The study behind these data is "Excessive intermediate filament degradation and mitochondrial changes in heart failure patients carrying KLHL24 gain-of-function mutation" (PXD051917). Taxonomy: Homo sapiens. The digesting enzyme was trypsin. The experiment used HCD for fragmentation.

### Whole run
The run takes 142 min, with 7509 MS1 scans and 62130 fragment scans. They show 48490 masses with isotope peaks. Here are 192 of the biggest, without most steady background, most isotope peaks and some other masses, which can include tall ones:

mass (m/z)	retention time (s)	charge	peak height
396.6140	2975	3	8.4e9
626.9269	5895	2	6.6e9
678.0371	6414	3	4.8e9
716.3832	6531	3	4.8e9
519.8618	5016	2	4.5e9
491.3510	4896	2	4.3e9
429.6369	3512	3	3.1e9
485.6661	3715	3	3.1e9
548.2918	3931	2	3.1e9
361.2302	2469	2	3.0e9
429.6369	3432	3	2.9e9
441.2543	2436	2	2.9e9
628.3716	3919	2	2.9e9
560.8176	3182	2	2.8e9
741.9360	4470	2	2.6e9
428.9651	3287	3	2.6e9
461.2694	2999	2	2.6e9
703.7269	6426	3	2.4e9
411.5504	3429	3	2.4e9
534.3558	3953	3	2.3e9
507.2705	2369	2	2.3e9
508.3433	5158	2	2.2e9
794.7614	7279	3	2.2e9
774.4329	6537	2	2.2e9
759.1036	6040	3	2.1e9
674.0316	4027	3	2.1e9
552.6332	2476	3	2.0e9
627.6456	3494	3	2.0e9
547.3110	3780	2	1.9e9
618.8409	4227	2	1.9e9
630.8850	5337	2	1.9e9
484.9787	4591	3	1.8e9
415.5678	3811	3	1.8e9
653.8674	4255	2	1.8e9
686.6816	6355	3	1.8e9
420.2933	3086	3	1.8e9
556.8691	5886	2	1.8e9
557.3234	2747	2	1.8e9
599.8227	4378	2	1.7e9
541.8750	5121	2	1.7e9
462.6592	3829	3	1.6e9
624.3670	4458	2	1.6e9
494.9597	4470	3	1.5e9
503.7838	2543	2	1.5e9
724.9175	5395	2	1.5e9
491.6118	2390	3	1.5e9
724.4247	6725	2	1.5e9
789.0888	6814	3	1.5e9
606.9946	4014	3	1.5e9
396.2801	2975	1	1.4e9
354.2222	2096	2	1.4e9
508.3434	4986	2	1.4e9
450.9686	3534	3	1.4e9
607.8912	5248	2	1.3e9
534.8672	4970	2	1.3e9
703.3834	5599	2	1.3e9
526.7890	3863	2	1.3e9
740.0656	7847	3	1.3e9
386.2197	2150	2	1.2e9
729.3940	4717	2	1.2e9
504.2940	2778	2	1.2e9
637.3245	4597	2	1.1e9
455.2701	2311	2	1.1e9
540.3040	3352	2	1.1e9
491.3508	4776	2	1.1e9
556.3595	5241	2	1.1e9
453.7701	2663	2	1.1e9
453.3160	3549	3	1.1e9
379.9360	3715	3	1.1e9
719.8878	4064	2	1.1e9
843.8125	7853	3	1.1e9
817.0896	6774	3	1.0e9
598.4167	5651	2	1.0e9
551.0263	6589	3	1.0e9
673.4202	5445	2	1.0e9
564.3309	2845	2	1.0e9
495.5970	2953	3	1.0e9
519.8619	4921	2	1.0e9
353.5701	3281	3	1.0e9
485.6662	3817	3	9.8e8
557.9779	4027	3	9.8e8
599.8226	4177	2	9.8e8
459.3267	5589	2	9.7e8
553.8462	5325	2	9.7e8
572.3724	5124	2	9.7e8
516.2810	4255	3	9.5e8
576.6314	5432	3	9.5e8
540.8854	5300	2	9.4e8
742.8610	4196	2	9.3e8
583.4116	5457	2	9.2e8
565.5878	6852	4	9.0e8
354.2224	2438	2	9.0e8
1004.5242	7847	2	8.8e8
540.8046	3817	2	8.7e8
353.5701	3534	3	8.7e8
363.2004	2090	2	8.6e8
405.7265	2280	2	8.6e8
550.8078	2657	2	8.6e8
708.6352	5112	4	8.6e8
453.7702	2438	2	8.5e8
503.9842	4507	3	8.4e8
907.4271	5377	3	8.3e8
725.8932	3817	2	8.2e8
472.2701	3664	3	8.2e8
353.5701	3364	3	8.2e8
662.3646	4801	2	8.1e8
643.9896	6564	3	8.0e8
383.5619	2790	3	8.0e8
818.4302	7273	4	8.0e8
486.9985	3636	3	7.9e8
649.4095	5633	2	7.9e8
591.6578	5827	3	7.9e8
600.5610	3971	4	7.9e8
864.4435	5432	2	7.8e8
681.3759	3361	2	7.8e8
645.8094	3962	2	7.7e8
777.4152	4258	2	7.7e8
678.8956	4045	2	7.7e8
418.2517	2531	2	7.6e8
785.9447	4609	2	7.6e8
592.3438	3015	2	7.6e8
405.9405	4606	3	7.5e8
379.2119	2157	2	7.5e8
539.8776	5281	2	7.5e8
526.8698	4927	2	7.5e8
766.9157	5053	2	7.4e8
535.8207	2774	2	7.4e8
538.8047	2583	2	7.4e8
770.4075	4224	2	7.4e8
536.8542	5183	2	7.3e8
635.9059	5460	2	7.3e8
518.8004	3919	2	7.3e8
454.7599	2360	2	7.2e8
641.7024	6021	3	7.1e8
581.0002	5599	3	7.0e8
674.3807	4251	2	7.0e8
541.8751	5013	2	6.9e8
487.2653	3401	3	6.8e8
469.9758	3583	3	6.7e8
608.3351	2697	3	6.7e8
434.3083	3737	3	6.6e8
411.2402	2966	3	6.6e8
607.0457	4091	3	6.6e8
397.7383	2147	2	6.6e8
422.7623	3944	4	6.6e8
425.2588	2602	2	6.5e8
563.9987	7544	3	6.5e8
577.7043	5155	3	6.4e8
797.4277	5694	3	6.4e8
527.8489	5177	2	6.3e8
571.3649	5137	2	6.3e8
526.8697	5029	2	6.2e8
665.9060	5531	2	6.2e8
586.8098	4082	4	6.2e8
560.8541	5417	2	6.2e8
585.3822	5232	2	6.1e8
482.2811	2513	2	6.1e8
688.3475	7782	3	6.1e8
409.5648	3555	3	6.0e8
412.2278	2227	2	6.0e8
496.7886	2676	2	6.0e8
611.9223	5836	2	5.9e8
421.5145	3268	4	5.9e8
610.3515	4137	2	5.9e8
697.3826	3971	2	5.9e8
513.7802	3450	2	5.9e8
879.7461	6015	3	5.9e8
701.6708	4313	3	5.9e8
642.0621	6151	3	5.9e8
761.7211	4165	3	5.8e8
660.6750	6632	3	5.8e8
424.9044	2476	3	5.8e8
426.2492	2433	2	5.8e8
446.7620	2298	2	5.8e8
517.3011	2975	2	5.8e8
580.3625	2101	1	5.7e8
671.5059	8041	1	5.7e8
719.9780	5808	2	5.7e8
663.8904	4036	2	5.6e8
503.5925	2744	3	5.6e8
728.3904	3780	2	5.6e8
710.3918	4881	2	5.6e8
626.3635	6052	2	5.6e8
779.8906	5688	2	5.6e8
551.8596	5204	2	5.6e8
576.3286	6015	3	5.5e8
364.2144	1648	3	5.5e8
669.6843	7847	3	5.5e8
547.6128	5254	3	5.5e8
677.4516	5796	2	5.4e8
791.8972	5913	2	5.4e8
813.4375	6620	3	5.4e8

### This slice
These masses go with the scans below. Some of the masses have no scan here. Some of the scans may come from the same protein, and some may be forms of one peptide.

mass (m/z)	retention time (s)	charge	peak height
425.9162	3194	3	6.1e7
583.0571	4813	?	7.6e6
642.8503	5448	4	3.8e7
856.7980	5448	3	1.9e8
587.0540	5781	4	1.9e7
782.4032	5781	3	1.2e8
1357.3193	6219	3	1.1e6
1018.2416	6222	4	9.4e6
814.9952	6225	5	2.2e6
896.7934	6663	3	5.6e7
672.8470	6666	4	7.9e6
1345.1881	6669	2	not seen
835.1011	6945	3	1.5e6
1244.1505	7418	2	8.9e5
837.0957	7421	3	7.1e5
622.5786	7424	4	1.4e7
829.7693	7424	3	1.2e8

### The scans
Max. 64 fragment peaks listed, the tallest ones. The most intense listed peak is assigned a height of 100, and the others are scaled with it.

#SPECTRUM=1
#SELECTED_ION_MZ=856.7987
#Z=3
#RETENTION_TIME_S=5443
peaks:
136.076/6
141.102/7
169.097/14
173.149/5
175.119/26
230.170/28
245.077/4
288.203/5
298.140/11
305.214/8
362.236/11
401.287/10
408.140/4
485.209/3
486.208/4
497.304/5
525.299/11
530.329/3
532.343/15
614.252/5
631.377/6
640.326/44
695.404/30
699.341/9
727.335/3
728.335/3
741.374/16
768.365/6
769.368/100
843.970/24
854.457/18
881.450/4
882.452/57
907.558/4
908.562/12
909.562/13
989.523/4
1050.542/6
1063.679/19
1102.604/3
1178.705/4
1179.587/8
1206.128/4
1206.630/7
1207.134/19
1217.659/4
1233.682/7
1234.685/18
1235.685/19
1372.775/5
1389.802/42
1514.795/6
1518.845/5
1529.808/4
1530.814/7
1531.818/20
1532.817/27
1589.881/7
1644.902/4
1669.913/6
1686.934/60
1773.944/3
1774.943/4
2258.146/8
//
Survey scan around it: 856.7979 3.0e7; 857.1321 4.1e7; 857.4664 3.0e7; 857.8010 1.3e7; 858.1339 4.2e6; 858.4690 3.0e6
Top hit: (tmtpro)-GYDEIPAEPNDK(tmtpro)TEILR
Conf.: very strong, 99%
Close rivals: none
Protein: Titin (TTN, Q8WZ42)
Assigned peaks: 136.076 is imm. Y | 141.102 is int(PA-CO) | 169.097 is int(PA) | 175.119 is y(1) | 245.077 is int(DE) | 288.203 is y(2) | 298.140 is int(PAE) | 305.214 is cleaved tag | 362.236 is b(1) | 401.287 is y(3) | 408.140 is int(YDE) | 497.304 is a(2) | 525.299 is b(2) | 530.329 is y(4) | 532.343 is y(6) 2+ | 631.377 is y(5) | 640.326 is b(3) | 695.404 is y(9) 2+ | 741.374 is a(4) | 769.368 is b(4) | 843.970 is y(12) 2+ | 854.457 is a(5) | 882.452 is b(5) | 989.523 is int(PNDK(tmtpro)TE) | 1050.542 is b(7) | 1063.679 is y(6) | 1178.705 is y(7) | 1179.587 is b(8) | 1372.775 is y(9)-NH3 | 1389.802 is y(9) | 1518.845 is y(10) | 1589.881 is y(11) | 1669.913 is y(12)-NH3 | 1686.934 is y(12)

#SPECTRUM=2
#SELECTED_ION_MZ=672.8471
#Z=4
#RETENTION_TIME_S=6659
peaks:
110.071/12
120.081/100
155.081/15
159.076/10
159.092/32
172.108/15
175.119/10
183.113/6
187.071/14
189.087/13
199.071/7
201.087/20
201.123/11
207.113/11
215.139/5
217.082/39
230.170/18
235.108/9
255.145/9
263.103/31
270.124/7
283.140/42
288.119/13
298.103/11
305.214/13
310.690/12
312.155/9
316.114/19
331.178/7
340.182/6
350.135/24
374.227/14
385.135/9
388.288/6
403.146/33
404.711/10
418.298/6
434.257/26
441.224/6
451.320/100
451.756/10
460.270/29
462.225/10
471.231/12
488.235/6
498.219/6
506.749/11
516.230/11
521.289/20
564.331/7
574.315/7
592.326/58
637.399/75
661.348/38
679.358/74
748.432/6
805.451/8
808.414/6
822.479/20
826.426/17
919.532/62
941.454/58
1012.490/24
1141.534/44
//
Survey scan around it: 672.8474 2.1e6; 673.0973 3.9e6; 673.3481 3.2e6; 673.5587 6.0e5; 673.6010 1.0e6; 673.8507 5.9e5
Top hit: (tmtpro)-ESASFDAEISEADIPGQWK(tmtpro)
Conf.: very strong, 99%
Close rivals: none
Protein: Titin (TTN, Q8WZ42)
Assigned peaks: 120.081 is imm. F | 155.081 is int(PG) | 159.076 is int(SA) | 159.092 is imm. W | 183.113 is int(IS-H2O) | 187.071 is int(DA) | 189.087 is int(SE-CO) | 199.071 is int(SE-H2O) | 201.087 is int(AE) | 201.123 is int(IS) | 207.113 is int(SF-CO) | 217.082 is int(SE) | 235.108 is int(SF) | 263.103 is int(FD) | 283.140 is int(PGQ) | 288.119 is int(SEA) | 298.103 is int(DAE-H2O) | 305.214 is cleaved tag | 310.690 is y(2)-NH3 2+ | 316.114 is int(DAE) | 350.135 is int(SFD) | 403.146 is int(SEAD) | 434.257 is b(1) | 451.320 is y(1) | 451.756 is y(5)-NH3 2+ | 460.270 is y(5) 2+ | 521.289 is b(2) | 564.331 is a(3) | 592.326 is b(3) | 637.399 is y(2) | 661.348 is b(4)-H2O | 679.358 is b(4) | 748.432 is y(3)-NH3 | 805.451 is y(4)-NH3 | 808.414 is b(5)-H2O | 822.479 is y(4) | 826.426 is b(5) | 919.532 is y(5) | 941.454 is b(6) | 1012.490 is b(7) | 1141.534 is b(8)

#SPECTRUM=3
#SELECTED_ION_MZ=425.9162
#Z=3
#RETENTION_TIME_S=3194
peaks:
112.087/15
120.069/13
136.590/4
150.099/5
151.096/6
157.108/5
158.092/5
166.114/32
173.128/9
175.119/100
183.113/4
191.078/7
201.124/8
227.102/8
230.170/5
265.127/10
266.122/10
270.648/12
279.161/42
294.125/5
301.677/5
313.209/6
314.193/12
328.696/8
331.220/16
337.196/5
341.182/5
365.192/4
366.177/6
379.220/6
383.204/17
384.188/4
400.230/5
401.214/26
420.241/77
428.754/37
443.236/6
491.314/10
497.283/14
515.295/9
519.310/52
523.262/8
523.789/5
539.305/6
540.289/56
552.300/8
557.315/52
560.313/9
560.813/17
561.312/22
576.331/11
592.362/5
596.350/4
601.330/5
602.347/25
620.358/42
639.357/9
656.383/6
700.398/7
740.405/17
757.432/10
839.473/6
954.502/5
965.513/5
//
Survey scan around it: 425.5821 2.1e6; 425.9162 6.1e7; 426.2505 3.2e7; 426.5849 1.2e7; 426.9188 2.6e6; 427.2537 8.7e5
Top hit: (tmtpro)-DVTVPERR
Conf.: very strong, 99%
Close rivals: none
Protein: Titin (TTN, Q8WZ42)
Assigned peaks: 112.087 is imm. R-NH3 | 157.108 is y(1)-H2O | 158.092 is y(1)-NH3 | 166.114 is y(2) 2+ | 173.128 is int(VT-CO) | 175.119 is y(1) | 183.113 is int(VT-H2O) | 201.124 is int(VT) | 227.102 is int(PE) | 270.648 is y(4)-NH3 2+ | 279.161 is y(4) 2+ | 313.209 is y(2)-H2O | 314.193 is y(2)-NH3 | 328.696 is y(5) 2+ | 331.220 is y(2) | 365.192 is int(PER-H2O) | 379.220 is y(6) 2+ | 383.204 is int(PER) | 420.241 is b(1) | 428.754 is y(7) 2+ | 443.236 is y(3)-NH3 | 491.314 is a(2) | 519.310 is b(2) | 539.305 is y(4)-H2O | 540.289 is y(4)-NH3 | 557.315 is y(4) | 592.362 is a(3) | 602.347 is b(3)-H2O | 620.358 is b(3) | 639.357 is y(5)-NH3 | 656.383 is y(5) | 740.405 is y(6)-NH3 | 757.432 is y(6) | 839.473 is y(7)-NH3

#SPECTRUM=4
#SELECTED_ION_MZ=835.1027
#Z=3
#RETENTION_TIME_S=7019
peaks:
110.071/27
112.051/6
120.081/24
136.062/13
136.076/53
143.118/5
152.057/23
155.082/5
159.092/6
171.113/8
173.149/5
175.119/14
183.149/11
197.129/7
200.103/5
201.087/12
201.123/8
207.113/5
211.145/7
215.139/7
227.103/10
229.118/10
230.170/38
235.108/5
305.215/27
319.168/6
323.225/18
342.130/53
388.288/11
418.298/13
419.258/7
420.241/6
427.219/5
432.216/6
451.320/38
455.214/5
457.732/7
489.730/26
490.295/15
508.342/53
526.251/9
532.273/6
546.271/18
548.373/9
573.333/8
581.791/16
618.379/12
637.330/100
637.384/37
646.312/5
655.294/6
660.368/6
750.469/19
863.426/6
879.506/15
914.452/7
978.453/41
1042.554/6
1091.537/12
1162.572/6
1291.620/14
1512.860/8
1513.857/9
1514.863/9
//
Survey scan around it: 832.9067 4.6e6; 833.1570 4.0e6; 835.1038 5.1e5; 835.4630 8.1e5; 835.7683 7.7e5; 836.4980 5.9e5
Top hit: (tmtpro)-NAM(ox)PEDIAEYAVEIEGK(tmtpro)
Conf.: very strong, 99%
Close rivals: none
Protein: Titin (TTN, Q8WZ42)
Assigned peaks: 136.076 is imm. Y | 143.118 is int(AV-CO) | 171.113 is int(AV) | 201.087 is int(AE) | 201.123 is int(DI-CO) | 207.113 is int(YA-CO) | 227.103 is int(PE) | 229.118 is int(DI) | 235.108 is int(YA) | 305.215 is cleaved tag | 342.130 is int(PED) | 419.258 is b(1) | 451.320 is y(1) | 455.214 is int(PEDI) | 490.295 is b(2) | 508.342 is y(2) | 526.251 is int(PEDIA) | 573.333 is b(3)-CH4SO | 637.330 is b(3) | 637.384 is y(3) | 655.294 is int(PEDIAE) | 750.469 is y(4) | 863.426 is b(5) | 879.506 is y(5) | 914.452 is b(6)-CH4SO | 978.453 is b(6) | 1091.537 is b(7) | 1162.572 is b(8) | 1291.620 is b(9)

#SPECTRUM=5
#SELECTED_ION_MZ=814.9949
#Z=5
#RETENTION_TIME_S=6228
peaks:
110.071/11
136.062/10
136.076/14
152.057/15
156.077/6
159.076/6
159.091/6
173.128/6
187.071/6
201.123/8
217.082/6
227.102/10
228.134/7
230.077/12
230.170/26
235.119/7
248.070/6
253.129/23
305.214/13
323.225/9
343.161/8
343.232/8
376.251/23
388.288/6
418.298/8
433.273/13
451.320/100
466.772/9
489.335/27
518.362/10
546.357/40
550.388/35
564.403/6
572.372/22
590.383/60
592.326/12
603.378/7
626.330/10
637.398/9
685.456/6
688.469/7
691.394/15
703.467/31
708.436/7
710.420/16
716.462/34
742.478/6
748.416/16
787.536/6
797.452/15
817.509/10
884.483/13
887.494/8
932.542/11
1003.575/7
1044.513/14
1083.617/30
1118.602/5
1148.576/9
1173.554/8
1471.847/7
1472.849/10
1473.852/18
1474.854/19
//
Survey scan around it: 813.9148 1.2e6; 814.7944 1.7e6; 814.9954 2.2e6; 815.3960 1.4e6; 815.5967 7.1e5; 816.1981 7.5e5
Top hit: (tmtpro)-ALTINDADDTDAGTYTVTVENANNLEC(cam)SSC(cam)VK(tmtpro) with an M+1 precursor
Conf.: moderate, 80%
Close rivals: anything else, very weak, 20%
Protein: Titin (TTN, Q8WZ42), if the peptide is right
Assigned peaks: 136.076 is imm. Y | 159.076 is int(GT) | 173.128 is int(TV-CO) | 187.071 is int(DA) | 201.123 is int(TV) | 217.082 is int(DT) | 228.134 is int(IN) | 230.077 is int(ND) | 248.070 is int(C(cam)S) | 305.214 is cleaved tag | 343.161 is int(IND) | 376.251 is b(1) | 451.320 is y(1) | 489.335 is b(2) | 550.388 is y(2) | 572.372 is b(3)-H2O | 590.383 is b(3) | 685.456 is b(4)-H2O | 703.467 is b(4) | 710.420 is y(3) | 797.452 is y(4) | 817.509 is b(5) | 884.483 is y(5) | 932.542 is b(6) | 1003.575 is b(7) | 1044.513 is y(6) | 1118.602 is b(8) | 1173.554 is y(7)

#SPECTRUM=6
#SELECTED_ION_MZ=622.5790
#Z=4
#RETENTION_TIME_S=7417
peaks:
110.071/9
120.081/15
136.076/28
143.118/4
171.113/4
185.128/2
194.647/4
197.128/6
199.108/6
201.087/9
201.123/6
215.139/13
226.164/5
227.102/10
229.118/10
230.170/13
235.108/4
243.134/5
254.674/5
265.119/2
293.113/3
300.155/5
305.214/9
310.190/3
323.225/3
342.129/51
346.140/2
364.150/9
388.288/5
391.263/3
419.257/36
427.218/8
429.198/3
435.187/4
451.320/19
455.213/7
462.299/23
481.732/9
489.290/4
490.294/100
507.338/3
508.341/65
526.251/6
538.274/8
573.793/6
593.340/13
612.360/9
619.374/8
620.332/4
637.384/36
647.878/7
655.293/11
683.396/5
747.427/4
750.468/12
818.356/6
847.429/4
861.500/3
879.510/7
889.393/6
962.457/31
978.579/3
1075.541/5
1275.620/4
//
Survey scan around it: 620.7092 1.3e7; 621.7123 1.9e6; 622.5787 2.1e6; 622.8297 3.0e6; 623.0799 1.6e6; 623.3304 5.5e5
Compared with scan 4, this peptide measures about 16.00 Da lighter. Shared peaks include scan 4's b(1), b(2), y(1), y(2), y(3), y(4) and y(5). Shifted by that mass: scan 4's b(5) to 847.429, b(6) to 962.457, b(7) to 1075.541, b(9) to 1275.620.
Top hit: (tmtpro)-NAMPEDIAEYAVEIEGK(tmtpro)
Conf.: very strong, 99%
Close rivals: none
Protein: Titin (TTN, Q8WZ42)
Assigned peaks: 136.076 is imm. Y | 143.118 is int(AV-CO) | 171.113 is int(AV) | 185.128 is int(IA) | 199.108 is int(PE-CO) | 201.087 is int(AE) | 201.123 is int(DI-CO) | 215.139 is int(EI-CO) | 226.164 is y(1) 2+ | 227.102 is int(PE) | 229.118 is int(DI) | 235.108 is int(YA) | 243.134 is int(EI) | 254.674 is y(2) 2+ | 265.119 is int(EY-CO) | 293.113 is int(EY) | 300.155 is int(DIA) | 305.214 is cleaved tag | 310.190 is y(3)-H2O 2+ | 342.129 is int(PED) | 346.140 is int(AEY-H2O) | 364.150 is int(AEY) | 391.263 is a(1) | 419.257 is b(1) | 429.198 is int(EDIA) | 435.187 is int(AEYA) | 451.320 is y(1) | 455.213 is int(PEDI) | 462.299 is a(2) | 490.294 is b(2) | 508.341 is y(2) | 526.251 is int(PEDIA) | 593.340 is a(3) | 619.374 is y(3)-H2O | 637.384 is y(3) | 655.293 is int(PEDIAE) | 750.468 is y(4) | 847.429 is b(5) | 861.500 is y(5)-H2O | 879.510 is y(5) | 962.457 is b(6) | 978.579 is y(6) | 1075.541 is b(7) | 1275.620 is b(9)

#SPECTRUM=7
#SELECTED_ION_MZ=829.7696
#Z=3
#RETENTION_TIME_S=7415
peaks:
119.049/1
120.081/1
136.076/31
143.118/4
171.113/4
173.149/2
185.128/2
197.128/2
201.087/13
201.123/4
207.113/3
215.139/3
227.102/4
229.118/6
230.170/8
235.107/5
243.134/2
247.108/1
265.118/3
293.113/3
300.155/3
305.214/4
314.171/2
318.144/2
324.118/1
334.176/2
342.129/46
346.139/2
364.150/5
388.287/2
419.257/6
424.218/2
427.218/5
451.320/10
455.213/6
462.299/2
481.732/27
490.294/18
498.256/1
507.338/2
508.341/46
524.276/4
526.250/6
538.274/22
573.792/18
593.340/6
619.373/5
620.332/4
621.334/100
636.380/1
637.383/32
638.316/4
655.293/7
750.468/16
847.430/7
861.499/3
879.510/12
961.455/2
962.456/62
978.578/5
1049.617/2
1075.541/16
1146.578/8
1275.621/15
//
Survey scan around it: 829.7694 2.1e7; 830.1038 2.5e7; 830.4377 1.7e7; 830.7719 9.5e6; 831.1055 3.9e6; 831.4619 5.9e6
The same neutral mass as scan 6, at another charge and at about the same time. Recurring here: scan 6's b(7), b(9), y(1), y(2), y(3), y(4), y(5) and y(6).
Top hit: (tmtpro)-NAMPEDIAEYAVEIEGK(tmtpro)
Conf.: very strong, 99%
Close rivals: none
Protein: Titin (TTN, Q8WZ42)
Assigned peaks: 136.076 is imm. Y | 143.118 is int(AV-CO) | 171.113 is int(AV) | 185.128 is int(IA) | 201.087 is int(AE) | 201.123 is int(DI-CO) | 207.113 is int(YA-CO) | 215.139 is int(EI-CO) | 227.102 is int(PE) | 229.118 is int(DI) | 235.107 is int(YA) | 243.134 is int(EI) | 265.118 is int(EY-CO) | 293.113 is int(EY) | 300.155 is int(DIA) | 305.214 is cleaved tag | 314.171 is int(IAE) | 324.118 is int(PED-H2O) | 334.176 is int(YAV) | 342.129 is int(PED) | 346.139 is int(AEY-H2O) | 364.150 is int(AEY) | 419.257 is b(1) | 451.320 is y(1) | 455.213 is int(PEDI) | 462.299 is a(2) | 490.294 is b(2) | 508.341 is y(2) | 526.250 is int(PEDIA) | 593.340 is a(3) | 619.373 is y(3)-H2O | 621.334 is b(3) | 637.383 is y(3) | 655.293 is int(PEDIAE) | 750.468 is y(4) | 847.430 is b(5) | 861.499 is y(5)-H2O | 879.510 is y(5) | 962.456 is b(6) | 978.578 is y(6) | 1049.617 is y(7) | 1075.541 is b(7) | 1146.578 is b(8) | 1275.621 is b(9)

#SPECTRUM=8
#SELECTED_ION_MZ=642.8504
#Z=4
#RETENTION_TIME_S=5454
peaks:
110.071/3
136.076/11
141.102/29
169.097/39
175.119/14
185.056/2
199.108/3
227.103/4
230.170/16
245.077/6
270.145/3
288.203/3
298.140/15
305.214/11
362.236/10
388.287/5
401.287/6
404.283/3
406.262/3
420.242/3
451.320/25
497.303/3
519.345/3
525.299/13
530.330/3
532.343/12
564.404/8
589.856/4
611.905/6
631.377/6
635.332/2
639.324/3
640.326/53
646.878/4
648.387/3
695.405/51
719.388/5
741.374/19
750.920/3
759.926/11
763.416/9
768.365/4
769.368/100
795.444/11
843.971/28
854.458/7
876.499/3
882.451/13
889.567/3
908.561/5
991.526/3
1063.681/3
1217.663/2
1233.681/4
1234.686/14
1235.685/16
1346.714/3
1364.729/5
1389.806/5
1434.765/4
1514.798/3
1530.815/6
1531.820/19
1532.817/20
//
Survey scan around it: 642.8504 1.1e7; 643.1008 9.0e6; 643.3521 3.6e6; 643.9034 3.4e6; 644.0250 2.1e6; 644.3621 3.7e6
Same neutral mass as scan 1, at another charge and at about the same time. Recurring here: scan 1's y(3), y(4), y(5), y(6), y(6) 2+, y(9), y(9) 2+ and y(12) 2+.
Top hit: (tmtpro)-GYDEIPAEPNDK(tmtpro)TEILR
Conf.: very strong, 99%
Close rivals: none
Protein: Titin (TTN, Q8WZ42)
Assigned peaks: 136.076 is imm. Y | 141.102 is int(PA-CO) | 169.097 is int(PA) | 175.119 is y(1) | 199.108 is int(EP-CO) | 227.103 is int(EP) | 245.077 is int(DE) | 288.203 is y(2) | 298.140 is int(PAE) | 305.214 is cleaved tag | 362.236 is b(1) | 401.287 is y(3) | 497.303 is a(2) | 525.299 is b(2) | 530.330 is y(4) | 532.343 is y(6) 2+ | 589.856 is y(7) 2+ | 631.377 is y(5) | 640.326 is b(3) | 646.878 is y(8) 2+ | 695.405 is y(9) 2+ | 741.374 is a(4) | 750.920 is y(10)-H2O 2+ | 759.926 is y(10) 2+ | 769.368 is b(4) | 795.444 is y(11) 2+ | 843.971 is y(12) 2+ | 854.458 is a(5) | 882.451 is b(5) | 1063.681 is y(6) | 1389.806 is y(9)

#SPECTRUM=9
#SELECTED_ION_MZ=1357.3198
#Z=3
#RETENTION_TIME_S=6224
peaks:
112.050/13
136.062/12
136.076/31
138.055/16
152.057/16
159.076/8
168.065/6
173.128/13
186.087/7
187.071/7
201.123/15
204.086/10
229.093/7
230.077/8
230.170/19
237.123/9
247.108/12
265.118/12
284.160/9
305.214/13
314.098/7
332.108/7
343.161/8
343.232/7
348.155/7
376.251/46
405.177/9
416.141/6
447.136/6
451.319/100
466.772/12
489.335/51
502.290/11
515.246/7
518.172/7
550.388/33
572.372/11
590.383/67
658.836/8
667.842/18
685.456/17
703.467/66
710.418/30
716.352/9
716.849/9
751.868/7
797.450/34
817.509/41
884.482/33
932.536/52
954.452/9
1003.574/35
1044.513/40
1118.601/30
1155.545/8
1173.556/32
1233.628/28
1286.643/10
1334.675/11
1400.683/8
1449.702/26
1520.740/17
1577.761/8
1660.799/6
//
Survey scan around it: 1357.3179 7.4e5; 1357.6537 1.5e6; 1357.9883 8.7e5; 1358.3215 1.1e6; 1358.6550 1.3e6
Top hit: (tmtpro)-ALTINDADDTDAGTYTVTVENANNLEC(cam)SSC(cam)VK(tmtpro)
Conf.: very strong, 99%
Close rivals: none
Protein: Titin (TTN, Q8WZ42)
Assigned peaks: 136.076 is imm. Y | 159.076 is int(GT) | 173.128 is int(TV-CO) | 186.087 is int(NA) | 187.071 is int(DA) | 201.123 is int(TV) | 229.093 is int(NN) | 230.077 is int(ND) | 237.123 is int(TY-CO) | 247.108 is int(TY-H2O) | 265.118 is int(TY) | 305.214 is cleaved tag | 314.098 is int(DDT-H2O) | 332.108 is int(DDT) | 343.161 is int(IND) | 376.251 is b(1) | 416.141 is int(NDAD) | 447.136 is int(DDTD) | 451.319 is y(1) | 489.335 is b(2) | 550.388 is y(2) | 572.372 is b(3)-H2O | 590.383 is b(3) | 685.456 is b(4)-H2O | 703.467 is b(4) | 710.418 is y(3) | 797.450 is y(4) | 817.509 is b(5) | 884.482 is y(5) | 932.536 is b(6) | 1003.574 is b(7) | 1044.513 is y(6) | 1118.601 is b(8) | 1155.545 is y(7)-H2O | 1173.556 is y(7) | 1233.628 is b(9) | 1286.643 is y(8) | 1334.675 is b(10) | 1400.683 is y(9) | 1449.702 is b(11) | 1520.740 is b(12) | 1577.761 is b(13) | 1660.799 is b(14)-H2O

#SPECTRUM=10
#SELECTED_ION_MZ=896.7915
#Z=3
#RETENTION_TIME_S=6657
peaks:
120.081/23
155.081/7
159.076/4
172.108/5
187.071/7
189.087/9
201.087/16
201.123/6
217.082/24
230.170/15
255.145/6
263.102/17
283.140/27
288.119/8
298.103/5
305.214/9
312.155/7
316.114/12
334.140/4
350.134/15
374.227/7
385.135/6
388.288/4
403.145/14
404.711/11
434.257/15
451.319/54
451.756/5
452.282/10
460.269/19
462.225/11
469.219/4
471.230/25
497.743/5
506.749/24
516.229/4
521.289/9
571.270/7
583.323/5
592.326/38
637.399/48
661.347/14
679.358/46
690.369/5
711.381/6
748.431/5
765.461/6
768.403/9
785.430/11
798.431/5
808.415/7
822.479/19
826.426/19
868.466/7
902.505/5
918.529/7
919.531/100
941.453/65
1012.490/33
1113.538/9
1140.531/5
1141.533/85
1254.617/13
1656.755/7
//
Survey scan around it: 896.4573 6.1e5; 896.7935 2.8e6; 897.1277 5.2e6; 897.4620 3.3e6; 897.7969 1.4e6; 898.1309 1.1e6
The same neutral mass as scan 2, in a different charge state and at about the same time. Recurring here: that scan's b(6), b(7), b(8), y(1), y(2), y(4), y(5) and y(5) 2+.
Top hit: (tmtpro)-ESASFDAEISEADIPGQWK(tmtpro)
Conf.: very strong, 99%
Close rivals: none
Protein: Titin (TTN, Q8WZ42)
Assigned peaks: 120.081 is imm. F | 155.081 is int(PG) | 159.076 is int(SA) | 187.071 is int(DA) | 189.087 is int(SE-CO) | 201.087 is int(AE) | 201.123 is int(IS) | 217.082 is int(SE) | 263.102 is int(FD) | 283.140 is int(PGQ) | 288.119 is int(SEA) | 298.103 is int(DAE-H2O) | 305.214 is cleaved tag | 316.114 is int(DAE) | 334.140 is int(FDA) | 350.134 is int(SFD) | 403.145 is int(SEAD) | 434.257 is b(1) | 451.319 is y(1) | 451.756 is y(5)-NH3 2+ | 460.269 is y(5) 2+ | 469.219 is int(PGQW) | 521.289 is b(2) | 592.326 is b(3) | 637.399 is y(2) | 661.347 is b(4)-H2O | 679.358 is b(4) | 748.431 is y(3)-NH3 | 765.461 is y(3) | 798.431 is a(5) | 808.415 is b(5)-H2O | 822.479 is y(4) | 826.426 is b(5) | 902.505 is y(5)-NH3 | 919.531 is y(5) | 941.453 is b(6) | 1012.490 is b(7) | 1113.538 is a(8) | 1141.533 is b(8) | 1254.617 is b(9) | 1656.755 is b(13)

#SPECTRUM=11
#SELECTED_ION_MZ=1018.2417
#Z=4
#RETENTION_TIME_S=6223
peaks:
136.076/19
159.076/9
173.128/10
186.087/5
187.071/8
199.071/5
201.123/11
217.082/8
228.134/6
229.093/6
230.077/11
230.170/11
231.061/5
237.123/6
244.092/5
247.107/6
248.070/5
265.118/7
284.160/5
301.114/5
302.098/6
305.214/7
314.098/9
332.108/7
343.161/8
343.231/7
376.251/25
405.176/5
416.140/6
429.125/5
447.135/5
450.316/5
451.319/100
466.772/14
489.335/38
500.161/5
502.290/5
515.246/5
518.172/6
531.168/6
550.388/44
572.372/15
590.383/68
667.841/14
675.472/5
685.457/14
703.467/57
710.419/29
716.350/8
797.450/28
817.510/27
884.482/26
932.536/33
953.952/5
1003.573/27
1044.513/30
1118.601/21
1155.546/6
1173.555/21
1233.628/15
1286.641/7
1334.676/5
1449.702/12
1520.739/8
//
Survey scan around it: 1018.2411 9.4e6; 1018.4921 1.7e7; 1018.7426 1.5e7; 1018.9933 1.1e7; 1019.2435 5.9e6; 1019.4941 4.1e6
The same neutral mass as scan 9, at another charge and at about the same time. The peaks in common include scan 9's y(1), y(2), y(3), y(4), y(5), y(6), y(7) and y(8).
Top hit: (tmtpro)-ALTINDADDTDAGTYTVTVENANNLEC(cam)SSC(cam)VK(tmtpro)
Conf.: very strong, 99%
Close rivals: none
Protein: Titin (TTN, Q8WZ42)
Assigned peaks: 136.076 is imm. Y | 159.076 is int(GT) | 173.128 is int(TV-CO) | 186.087 is int(NA) | 187.071 is int(DA) | 199.071 is int(DT-H2O) | 201.123 is int(TV) | 217.082 is int(DT) | 228.134 is int(IN) | 229.093 is int(NN) | 230.077 is int(ND) | 231.061 is int(DD) | 237.123 is int(TY-CO) | 244.092 is int(EN) | 247.107 is int(TY-H2O) | 248.070 is int(C(cam)S) | 265.118 is int(TY) | 301.114 is int(NDA) | 302.098 is int(DAD) | 305.214 is cleaved tag | 314.098 is int(DDT-H2O) | 332.108 is int(DDT) | 343.161 is int(IND) | 376.251 is b(1) | 416.140 is int(NDAD) | 447.135 is int(DDTD) | 451.319 is y(1) | 489.335 is b(2) | 550.388 is y(2) | 572.372 is b(3)-H2O | 590.383 is b(3) | 675.472 is a(4) | 685.457 is b(4)-H2O | 703.467 is b(4) | 710.419 is y(3) | 797.450 is y(4) | 817.510 is b(5) | 884.482 is y(5) | 932.536 is b(6) | 1003.573 is b(7) | 1044.513 is y(6) | 1118.601 is b(8) | 1155.546 is y(7)-H2O | 1173.555 is y(7) | 1233.628 is b(9) | 1286.641 is y(8) | 1334.676 is b(10) | 1449.702 is b(11) | 1520.739 is b(12)

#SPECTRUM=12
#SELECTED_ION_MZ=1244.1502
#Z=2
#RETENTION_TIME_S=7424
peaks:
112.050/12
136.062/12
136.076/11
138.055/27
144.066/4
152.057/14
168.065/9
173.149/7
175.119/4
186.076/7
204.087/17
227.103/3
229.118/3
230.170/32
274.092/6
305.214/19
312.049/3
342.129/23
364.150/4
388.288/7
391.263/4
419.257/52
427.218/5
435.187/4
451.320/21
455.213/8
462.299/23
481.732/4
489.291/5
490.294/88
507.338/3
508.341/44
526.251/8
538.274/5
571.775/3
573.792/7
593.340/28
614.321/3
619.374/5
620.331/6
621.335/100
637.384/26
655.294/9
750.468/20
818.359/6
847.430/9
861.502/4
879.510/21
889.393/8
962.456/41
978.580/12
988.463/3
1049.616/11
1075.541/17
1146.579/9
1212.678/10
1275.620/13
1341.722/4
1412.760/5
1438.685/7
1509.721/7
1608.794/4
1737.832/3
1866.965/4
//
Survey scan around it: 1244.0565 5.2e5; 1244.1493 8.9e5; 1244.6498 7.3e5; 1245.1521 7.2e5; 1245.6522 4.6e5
Same neutral mass as scan 6, in a different charge state and at about the same time. The peaks in common include that scan's b(7), b(9), y(1), y(2), y(3), y(4), y(5) and y(6).
Top hit: (tmtpro)-NAMPEDIAEYAVEIEGK(tmtpro)
Conf.: very strong, 99%
Close rivals: none
Protein: Titin (TTN, Q8WZ42)
Assigned peaks: 136.076 is imm. Y | 227.103 is int(PE) | 229.118 is int(DI) | 305.214 is cleaved tag | 342.129 is int(PED) | 364.150 is int(AEY) | 391.263 is a(1) | 419.257 is b(1) | 435.187 is int(AEYA) | 451.320 is y(1) | 455.213 is int(PEDI) | 462.299 is a(2) | 490.294 is b(2) | 508.341 is y(2) | 526.251 is int(PEDIA) | 593.340 is a(3) | 619.374 is y(3)-H2O | 621.335 is b(3) | 637.384 is y(3) | 655.294 is int(PEDIAE) | 750.468 is y(4) | 847.430 is b(5) | 861.502 is y(5)-H2O | 879.510 is y(5) | 962.456 is b(6) | 978.580 is y(6) | 1049.616 is y(7) | 1075.541 is b(7) | 1146.579 is b(8) | 1212.678 is y(8) | 1275.620 is b(9) | 1341.722 is y(9) | 1412.760 is y(10) | 1438.685 is b(10) | 1509.721 is b(11) | 1608.794 is b(12) | 1737.832 is b(13) | 1866.965 is y(14)

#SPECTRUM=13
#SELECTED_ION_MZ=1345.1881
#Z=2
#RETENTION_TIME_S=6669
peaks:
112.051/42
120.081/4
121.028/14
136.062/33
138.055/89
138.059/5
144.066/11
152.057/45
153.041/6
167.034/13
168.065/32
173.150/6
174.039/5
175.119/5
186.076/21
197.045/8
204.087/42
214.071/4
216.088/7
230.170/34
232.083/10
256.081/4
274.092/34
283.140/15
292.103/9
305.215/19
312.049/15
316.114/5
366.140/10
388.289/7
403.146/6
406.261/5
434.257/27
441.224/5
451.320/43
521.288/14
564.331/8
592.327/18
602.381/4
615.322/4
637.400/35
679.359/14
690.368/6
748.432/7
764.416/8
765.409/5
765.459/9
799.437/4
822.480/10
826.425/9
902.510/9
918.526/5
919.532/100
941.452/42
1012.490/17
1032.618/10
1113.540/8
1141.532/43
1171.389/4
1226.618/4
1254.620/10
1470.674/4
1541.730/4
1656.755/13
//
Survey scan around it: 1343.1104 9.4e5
Top hit: (tmtpro)-ESASFDAEISEADIPGQWK(tmtpro) with an M+1 precursor
Conf.: very strong, 99%
Close rivals: none
Protein: Titin (TTN, Q8WZ42)
Assigned peaks: 120.081 is imm. F | 283.140 is int(PGQ) | 305.215 is cleaved tag | 316.114 is int(DAE) | 403.146 is int(SEAD) | 406.261 is a(1) | 434.257 is b(1) | 451.320 is y(1) | 521.288 is b(2) | 564.331 is a(3) | 592.327 is b(3) | 637.400 is y(2) | 679.359 is b(4) | 748.432 is y(3)-NH3 | 765.459 is y(3) | 822.480 is y(4) | 826.425 is b(5) | 902.510 is y(5)-NH3 | 919.532 is y(5) | 941.452 is b(6) | 1012.490 is b(7) | 1032.618 is y(6) | 1113.540 is a(8) | 1141.532 is b(8) | 1226.618 is a(9) | 1254.620 is b(9) | 1541.730 is b(12) | 1656.755 is b(13)

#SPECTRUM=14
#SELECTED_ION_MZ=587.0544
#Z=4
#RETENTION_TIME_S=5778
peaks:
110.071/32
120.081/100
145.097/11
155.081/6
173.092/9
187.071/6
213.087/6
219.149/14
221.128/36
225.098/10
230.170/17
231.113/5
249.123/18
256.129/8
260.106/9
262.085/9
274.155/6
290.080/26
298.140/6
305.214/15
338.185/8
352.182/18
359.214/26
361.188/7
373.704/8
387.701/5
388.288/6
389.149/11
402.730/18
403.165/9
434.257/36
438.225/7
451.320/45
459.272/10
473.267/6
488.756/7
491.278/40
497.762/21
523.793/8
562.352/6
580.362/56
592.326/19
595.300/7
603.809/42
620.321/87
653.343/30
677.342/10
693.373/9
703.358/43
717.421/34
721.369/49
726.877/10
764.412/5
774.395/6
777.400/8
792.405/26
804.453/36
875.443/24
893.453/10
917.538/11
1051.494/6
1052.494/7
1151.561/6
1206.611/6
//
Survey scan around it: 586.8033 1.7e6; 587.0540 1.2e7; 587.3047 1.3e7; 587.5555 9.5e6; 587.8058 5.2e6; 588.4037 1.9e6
Top hit: (tmtpro)-EGETATFVC(cam)ELSHEK(tmtpro)
Conf.: very strong, 99%
Close rivals: none
Protein: Titin (TTN, Q8WZ42)
Assigned peaks: 110.071 is imm. H | 120.081 is imm. F | 145.097 is int(TA-CO) | 155.081 is int(TA-H2O) | 173.092 is int(TA) | 187.071 is int(GE) | 221.128 is int(TF-CO) | 225.098 is int(SH) | 231.113 is int(TF-H2O) | 249.123 is int(TF) | 260.106 is int(VC(cam)) | 262.085 is int(C(cam)E-CO) | 290.080 is int(C(cam)E) | 305.214 is cleaved tag | 338.185 is int(LSH) | 359.214 is y(3) 2+ | 389.149 is int(VC(cam)E) | 402.730 is y(4) 2+ | 403.165 is int(C(cam)EL) | 434.257 is b(1) | 451.320 is y(1) | 459.272 is y(5) 2+ | 473.267 is b(2)-H2O | 491.278 is b(2) | 523.793 is y(6) 2+ | 562.352 is y(2)-H2O | 580.362 is y(2) | 592.326 is a(3) | 595.300 is y(7)-NH3 2+ | 603.809 is y(7) 2+ | 620.321 is b(3) | 653.343 is y(8) 2+ | 693.373 is a(4) | 703.358 is b(4)-H2O | 717.421 is y(3) | 721.369 is b(4) | 726.877 is y(9) 2+ | 764.412 is a(5) | 774.395 is b(5)-H2O | 777.400 is y(10) 2+ | 792.405 is b(5) | 804.453 is y(4) | 875.443 is b(6)-H2O | 893.453 is b(6) | 917.538 is y(5) | 1206.611 is y(7)

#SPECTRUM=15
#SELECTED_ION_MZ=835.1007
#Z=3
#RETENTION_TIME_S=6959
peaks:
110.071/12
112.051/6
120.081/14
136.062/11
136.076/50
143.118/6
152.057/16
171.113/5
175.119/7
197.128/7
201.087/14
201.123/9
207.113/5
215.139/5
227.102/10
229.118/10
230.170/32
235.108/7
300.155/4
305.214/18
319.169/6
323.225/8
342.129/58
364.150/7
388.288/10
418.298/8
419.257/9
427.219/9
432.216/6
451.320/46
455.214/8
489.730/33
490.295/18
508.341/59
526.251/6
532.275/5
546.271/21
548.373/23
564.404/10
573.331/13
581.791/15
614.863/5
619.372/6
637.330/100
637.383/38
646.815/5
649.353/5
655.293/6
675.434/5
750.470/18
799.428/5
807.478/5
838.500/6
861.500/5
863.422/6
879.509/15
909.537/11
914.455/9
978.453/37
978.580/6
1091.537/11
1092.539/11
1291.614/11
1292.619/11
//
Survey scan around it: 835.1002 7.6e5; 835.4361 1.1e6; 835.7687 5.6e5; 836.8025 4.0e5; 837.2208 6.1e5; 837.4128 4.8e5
Same precursor as scan 4. Shared peaks include that scan's b(6), b(7), b(9), y(1), y(2), y(3), y(4) and y(5).
Top hit: (tmtpro)-NAM(ox)PEDIAEYAVEIEGK(tmtpro)
Conf.: very strong, 99%
Close rivals: none
Protein: Titin (TTN, Q8WZ42)
Assigned peaks: 136.076 is imm. Y | 143.118 is int(AV-CO) | 171.113 is int(AV) | 201.087 is int(AE) | 201.123 is int(DI-CO) | 207.113 is int(YA-CO) | 227.102 is int(PE) | 229.118 is int(DI) | 235.108 is int(YA) | 300.155 is int(DIA) | 305.214 is cleaved tag | 342.129 is int(PED) | 364.150 is int(AEY) | 419.257 is b(1) | 451.320 is y(1) | 455.214 is int(PEDI) | 490.295 is b(2) | 508.341 is y(2) | 526.251 is int(PEDIA) | 573.331 is b(3)-CH4SO | 619.372 is y(3)-H2O | 637.330 is b(3) | 637.383 is y(3) | 655.293 is int(PEDIAE) | 750.470 is y(4) | 799.428 is b(5)-CH4SO | 861.500 is y(5)-H2O | 863.422 is b(5) | 879.509 is y(5) | 914.455 is b(6)-CH4SO | 978.453 is b(6) | 978.580 is y(6) | 1091.537 is b(7) | 1092.539 is b(7) isotope | 1291.614 is b(9) | 1292.619 is b(9) isotope

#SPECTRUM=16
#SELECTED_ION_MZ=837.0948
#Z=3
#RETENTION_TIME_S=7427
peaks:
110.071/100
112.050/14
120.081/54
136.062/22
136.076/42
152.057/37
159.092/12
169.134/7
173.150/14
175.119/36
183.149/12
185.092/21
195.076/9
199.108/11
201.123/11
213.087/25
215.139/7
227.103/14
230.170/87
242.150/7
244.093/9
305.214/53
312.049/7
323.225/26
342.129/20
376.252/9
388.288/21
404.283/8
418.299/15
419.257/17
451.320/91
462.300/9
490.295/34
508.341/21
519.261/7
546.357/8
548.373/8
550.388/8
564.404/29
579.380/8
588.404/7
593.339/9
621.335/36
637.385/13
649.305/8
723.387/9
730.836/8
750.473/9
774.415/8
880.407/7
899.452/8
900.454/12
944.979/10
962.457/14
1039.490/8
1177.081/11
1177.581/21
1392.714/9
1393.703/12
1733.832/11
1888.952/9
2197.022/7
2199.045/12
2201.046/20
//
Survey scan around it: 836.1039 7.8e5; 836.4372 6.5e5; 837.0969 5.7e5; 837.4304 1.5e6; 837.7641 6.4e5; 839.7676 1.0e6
Against scan 7, this peptide measures about 21.98 Da heavier. The peaks in common include scan 7's b(1), b(2), b(3), b(6), y(1), y(2), y(3) and y(4).
Top hit: (tmtpro)-NAMPEDIAEYAVEIEGK(tmtpro) plus a sodium ion in place of a proton (+21.982 Da), site not determined
Conf.: strong, 90%
Close rivals: none
Protein: Titin (TTN, Q8WZ42)
Assigned peaks: 136.076 is imm. Y | 305.214 is cleaved tag | 342.129 is int(PED) | 419.257 is b(1) | 451.320 is y(1) | 462.300 is a(2) | 490.295 is b(2) | 508.341 is y(2) | 593.339 is a(3) | 621.335 is b(3) | 637.385 is y(3) | 750.473 is y(4) | 774.415 is y(11) 2+ | 944.979 is y(14) 2+ | 962.457 is b(6) | 1888.952 is y(14)

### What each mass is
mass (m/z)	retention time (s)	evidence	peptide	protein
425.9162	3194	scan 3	(tmtpro)-DVTVPERR	TTN
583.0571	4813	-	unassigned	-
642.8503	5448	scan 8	(tmtpro)-GYDEIPAEPNDK(tmtpro)TEILR	TTN
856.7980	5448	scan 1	(tmtpro)-GYDEIPAEPNDK(tmtpro)TEILR	TTN
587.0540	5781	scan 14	(tmtpro)-EGETATFVC(cam)ELSHEK(tmtpro)	TTN
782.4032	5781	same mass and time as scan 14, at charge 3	(tmtpro)-EGETATFVC(cam)ELSHEK(tmtpro)	TTN
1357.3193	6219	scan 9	(tmtpro)-ALTINDADDTDAGTYTVTVENANNLEC(cam)SSC(cam)VK(tmtpro)	TTN
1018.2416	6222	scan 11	(tmtpro)-ALTINDADDTDAGTYTVTVENANNLEC(cam)SSC(cam)VK(tmtpro)	TTN
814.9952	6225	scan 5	(tmtpro)-ALTINDADDTDAGTYTVTVENANNLEC(cam)SSC(cam)VK(tmtpro) with an M+1 precursor (uncertain)	TTN, if the peptide is right
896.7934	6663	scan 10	(tmtpro)-ESASFDAEISEADIPGQWK(tmtpro)	TTN
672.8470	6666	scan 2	(tmtpro)-ESASFDAEISEADIPGQWK(tmtpro)	TTN
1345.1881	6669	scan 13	(tmtpro)-ESASFDAEISEADIPGQWK(tmtpro) with an M+1 precursor	TTN
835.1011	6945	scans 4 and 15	(tmtpro)-NAM(ox)PEDIAEYAVEIEGK(tmtpro)	TTN
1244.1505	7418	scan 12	(tmtpro)-NAMPEDIAEYAVEIEGK(tmtpro)	TTN
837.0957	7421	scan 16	(tmtpro)-NAMPEDIAEYAVEIEGK(tmtpro) with a sodium ion in place of a proton (+21.982 Da); the site is not settled	TTN
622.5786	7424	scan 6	(tmtpro)-NAMPEDIAEYAVEIEGK(tmtpro)	TTN
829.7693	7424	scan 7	(tmtpro)-NAMPEDIAEYAVEIEGK(tmtpro)	TTN

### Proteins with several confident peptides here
- Scans 1, 2, 3, 4, 6, 7, 8, 9, 10, 11, 12, 13, 14, 15 and 16: 6 peptides of Titin (TTN, Q8WZ42). These scans cover residues 12195-12226, 12268-12284, 12295-12311, 12339-12357, 12421-12428 and 12514-12528 of its 34350 residues. Scan 5 may belong here too.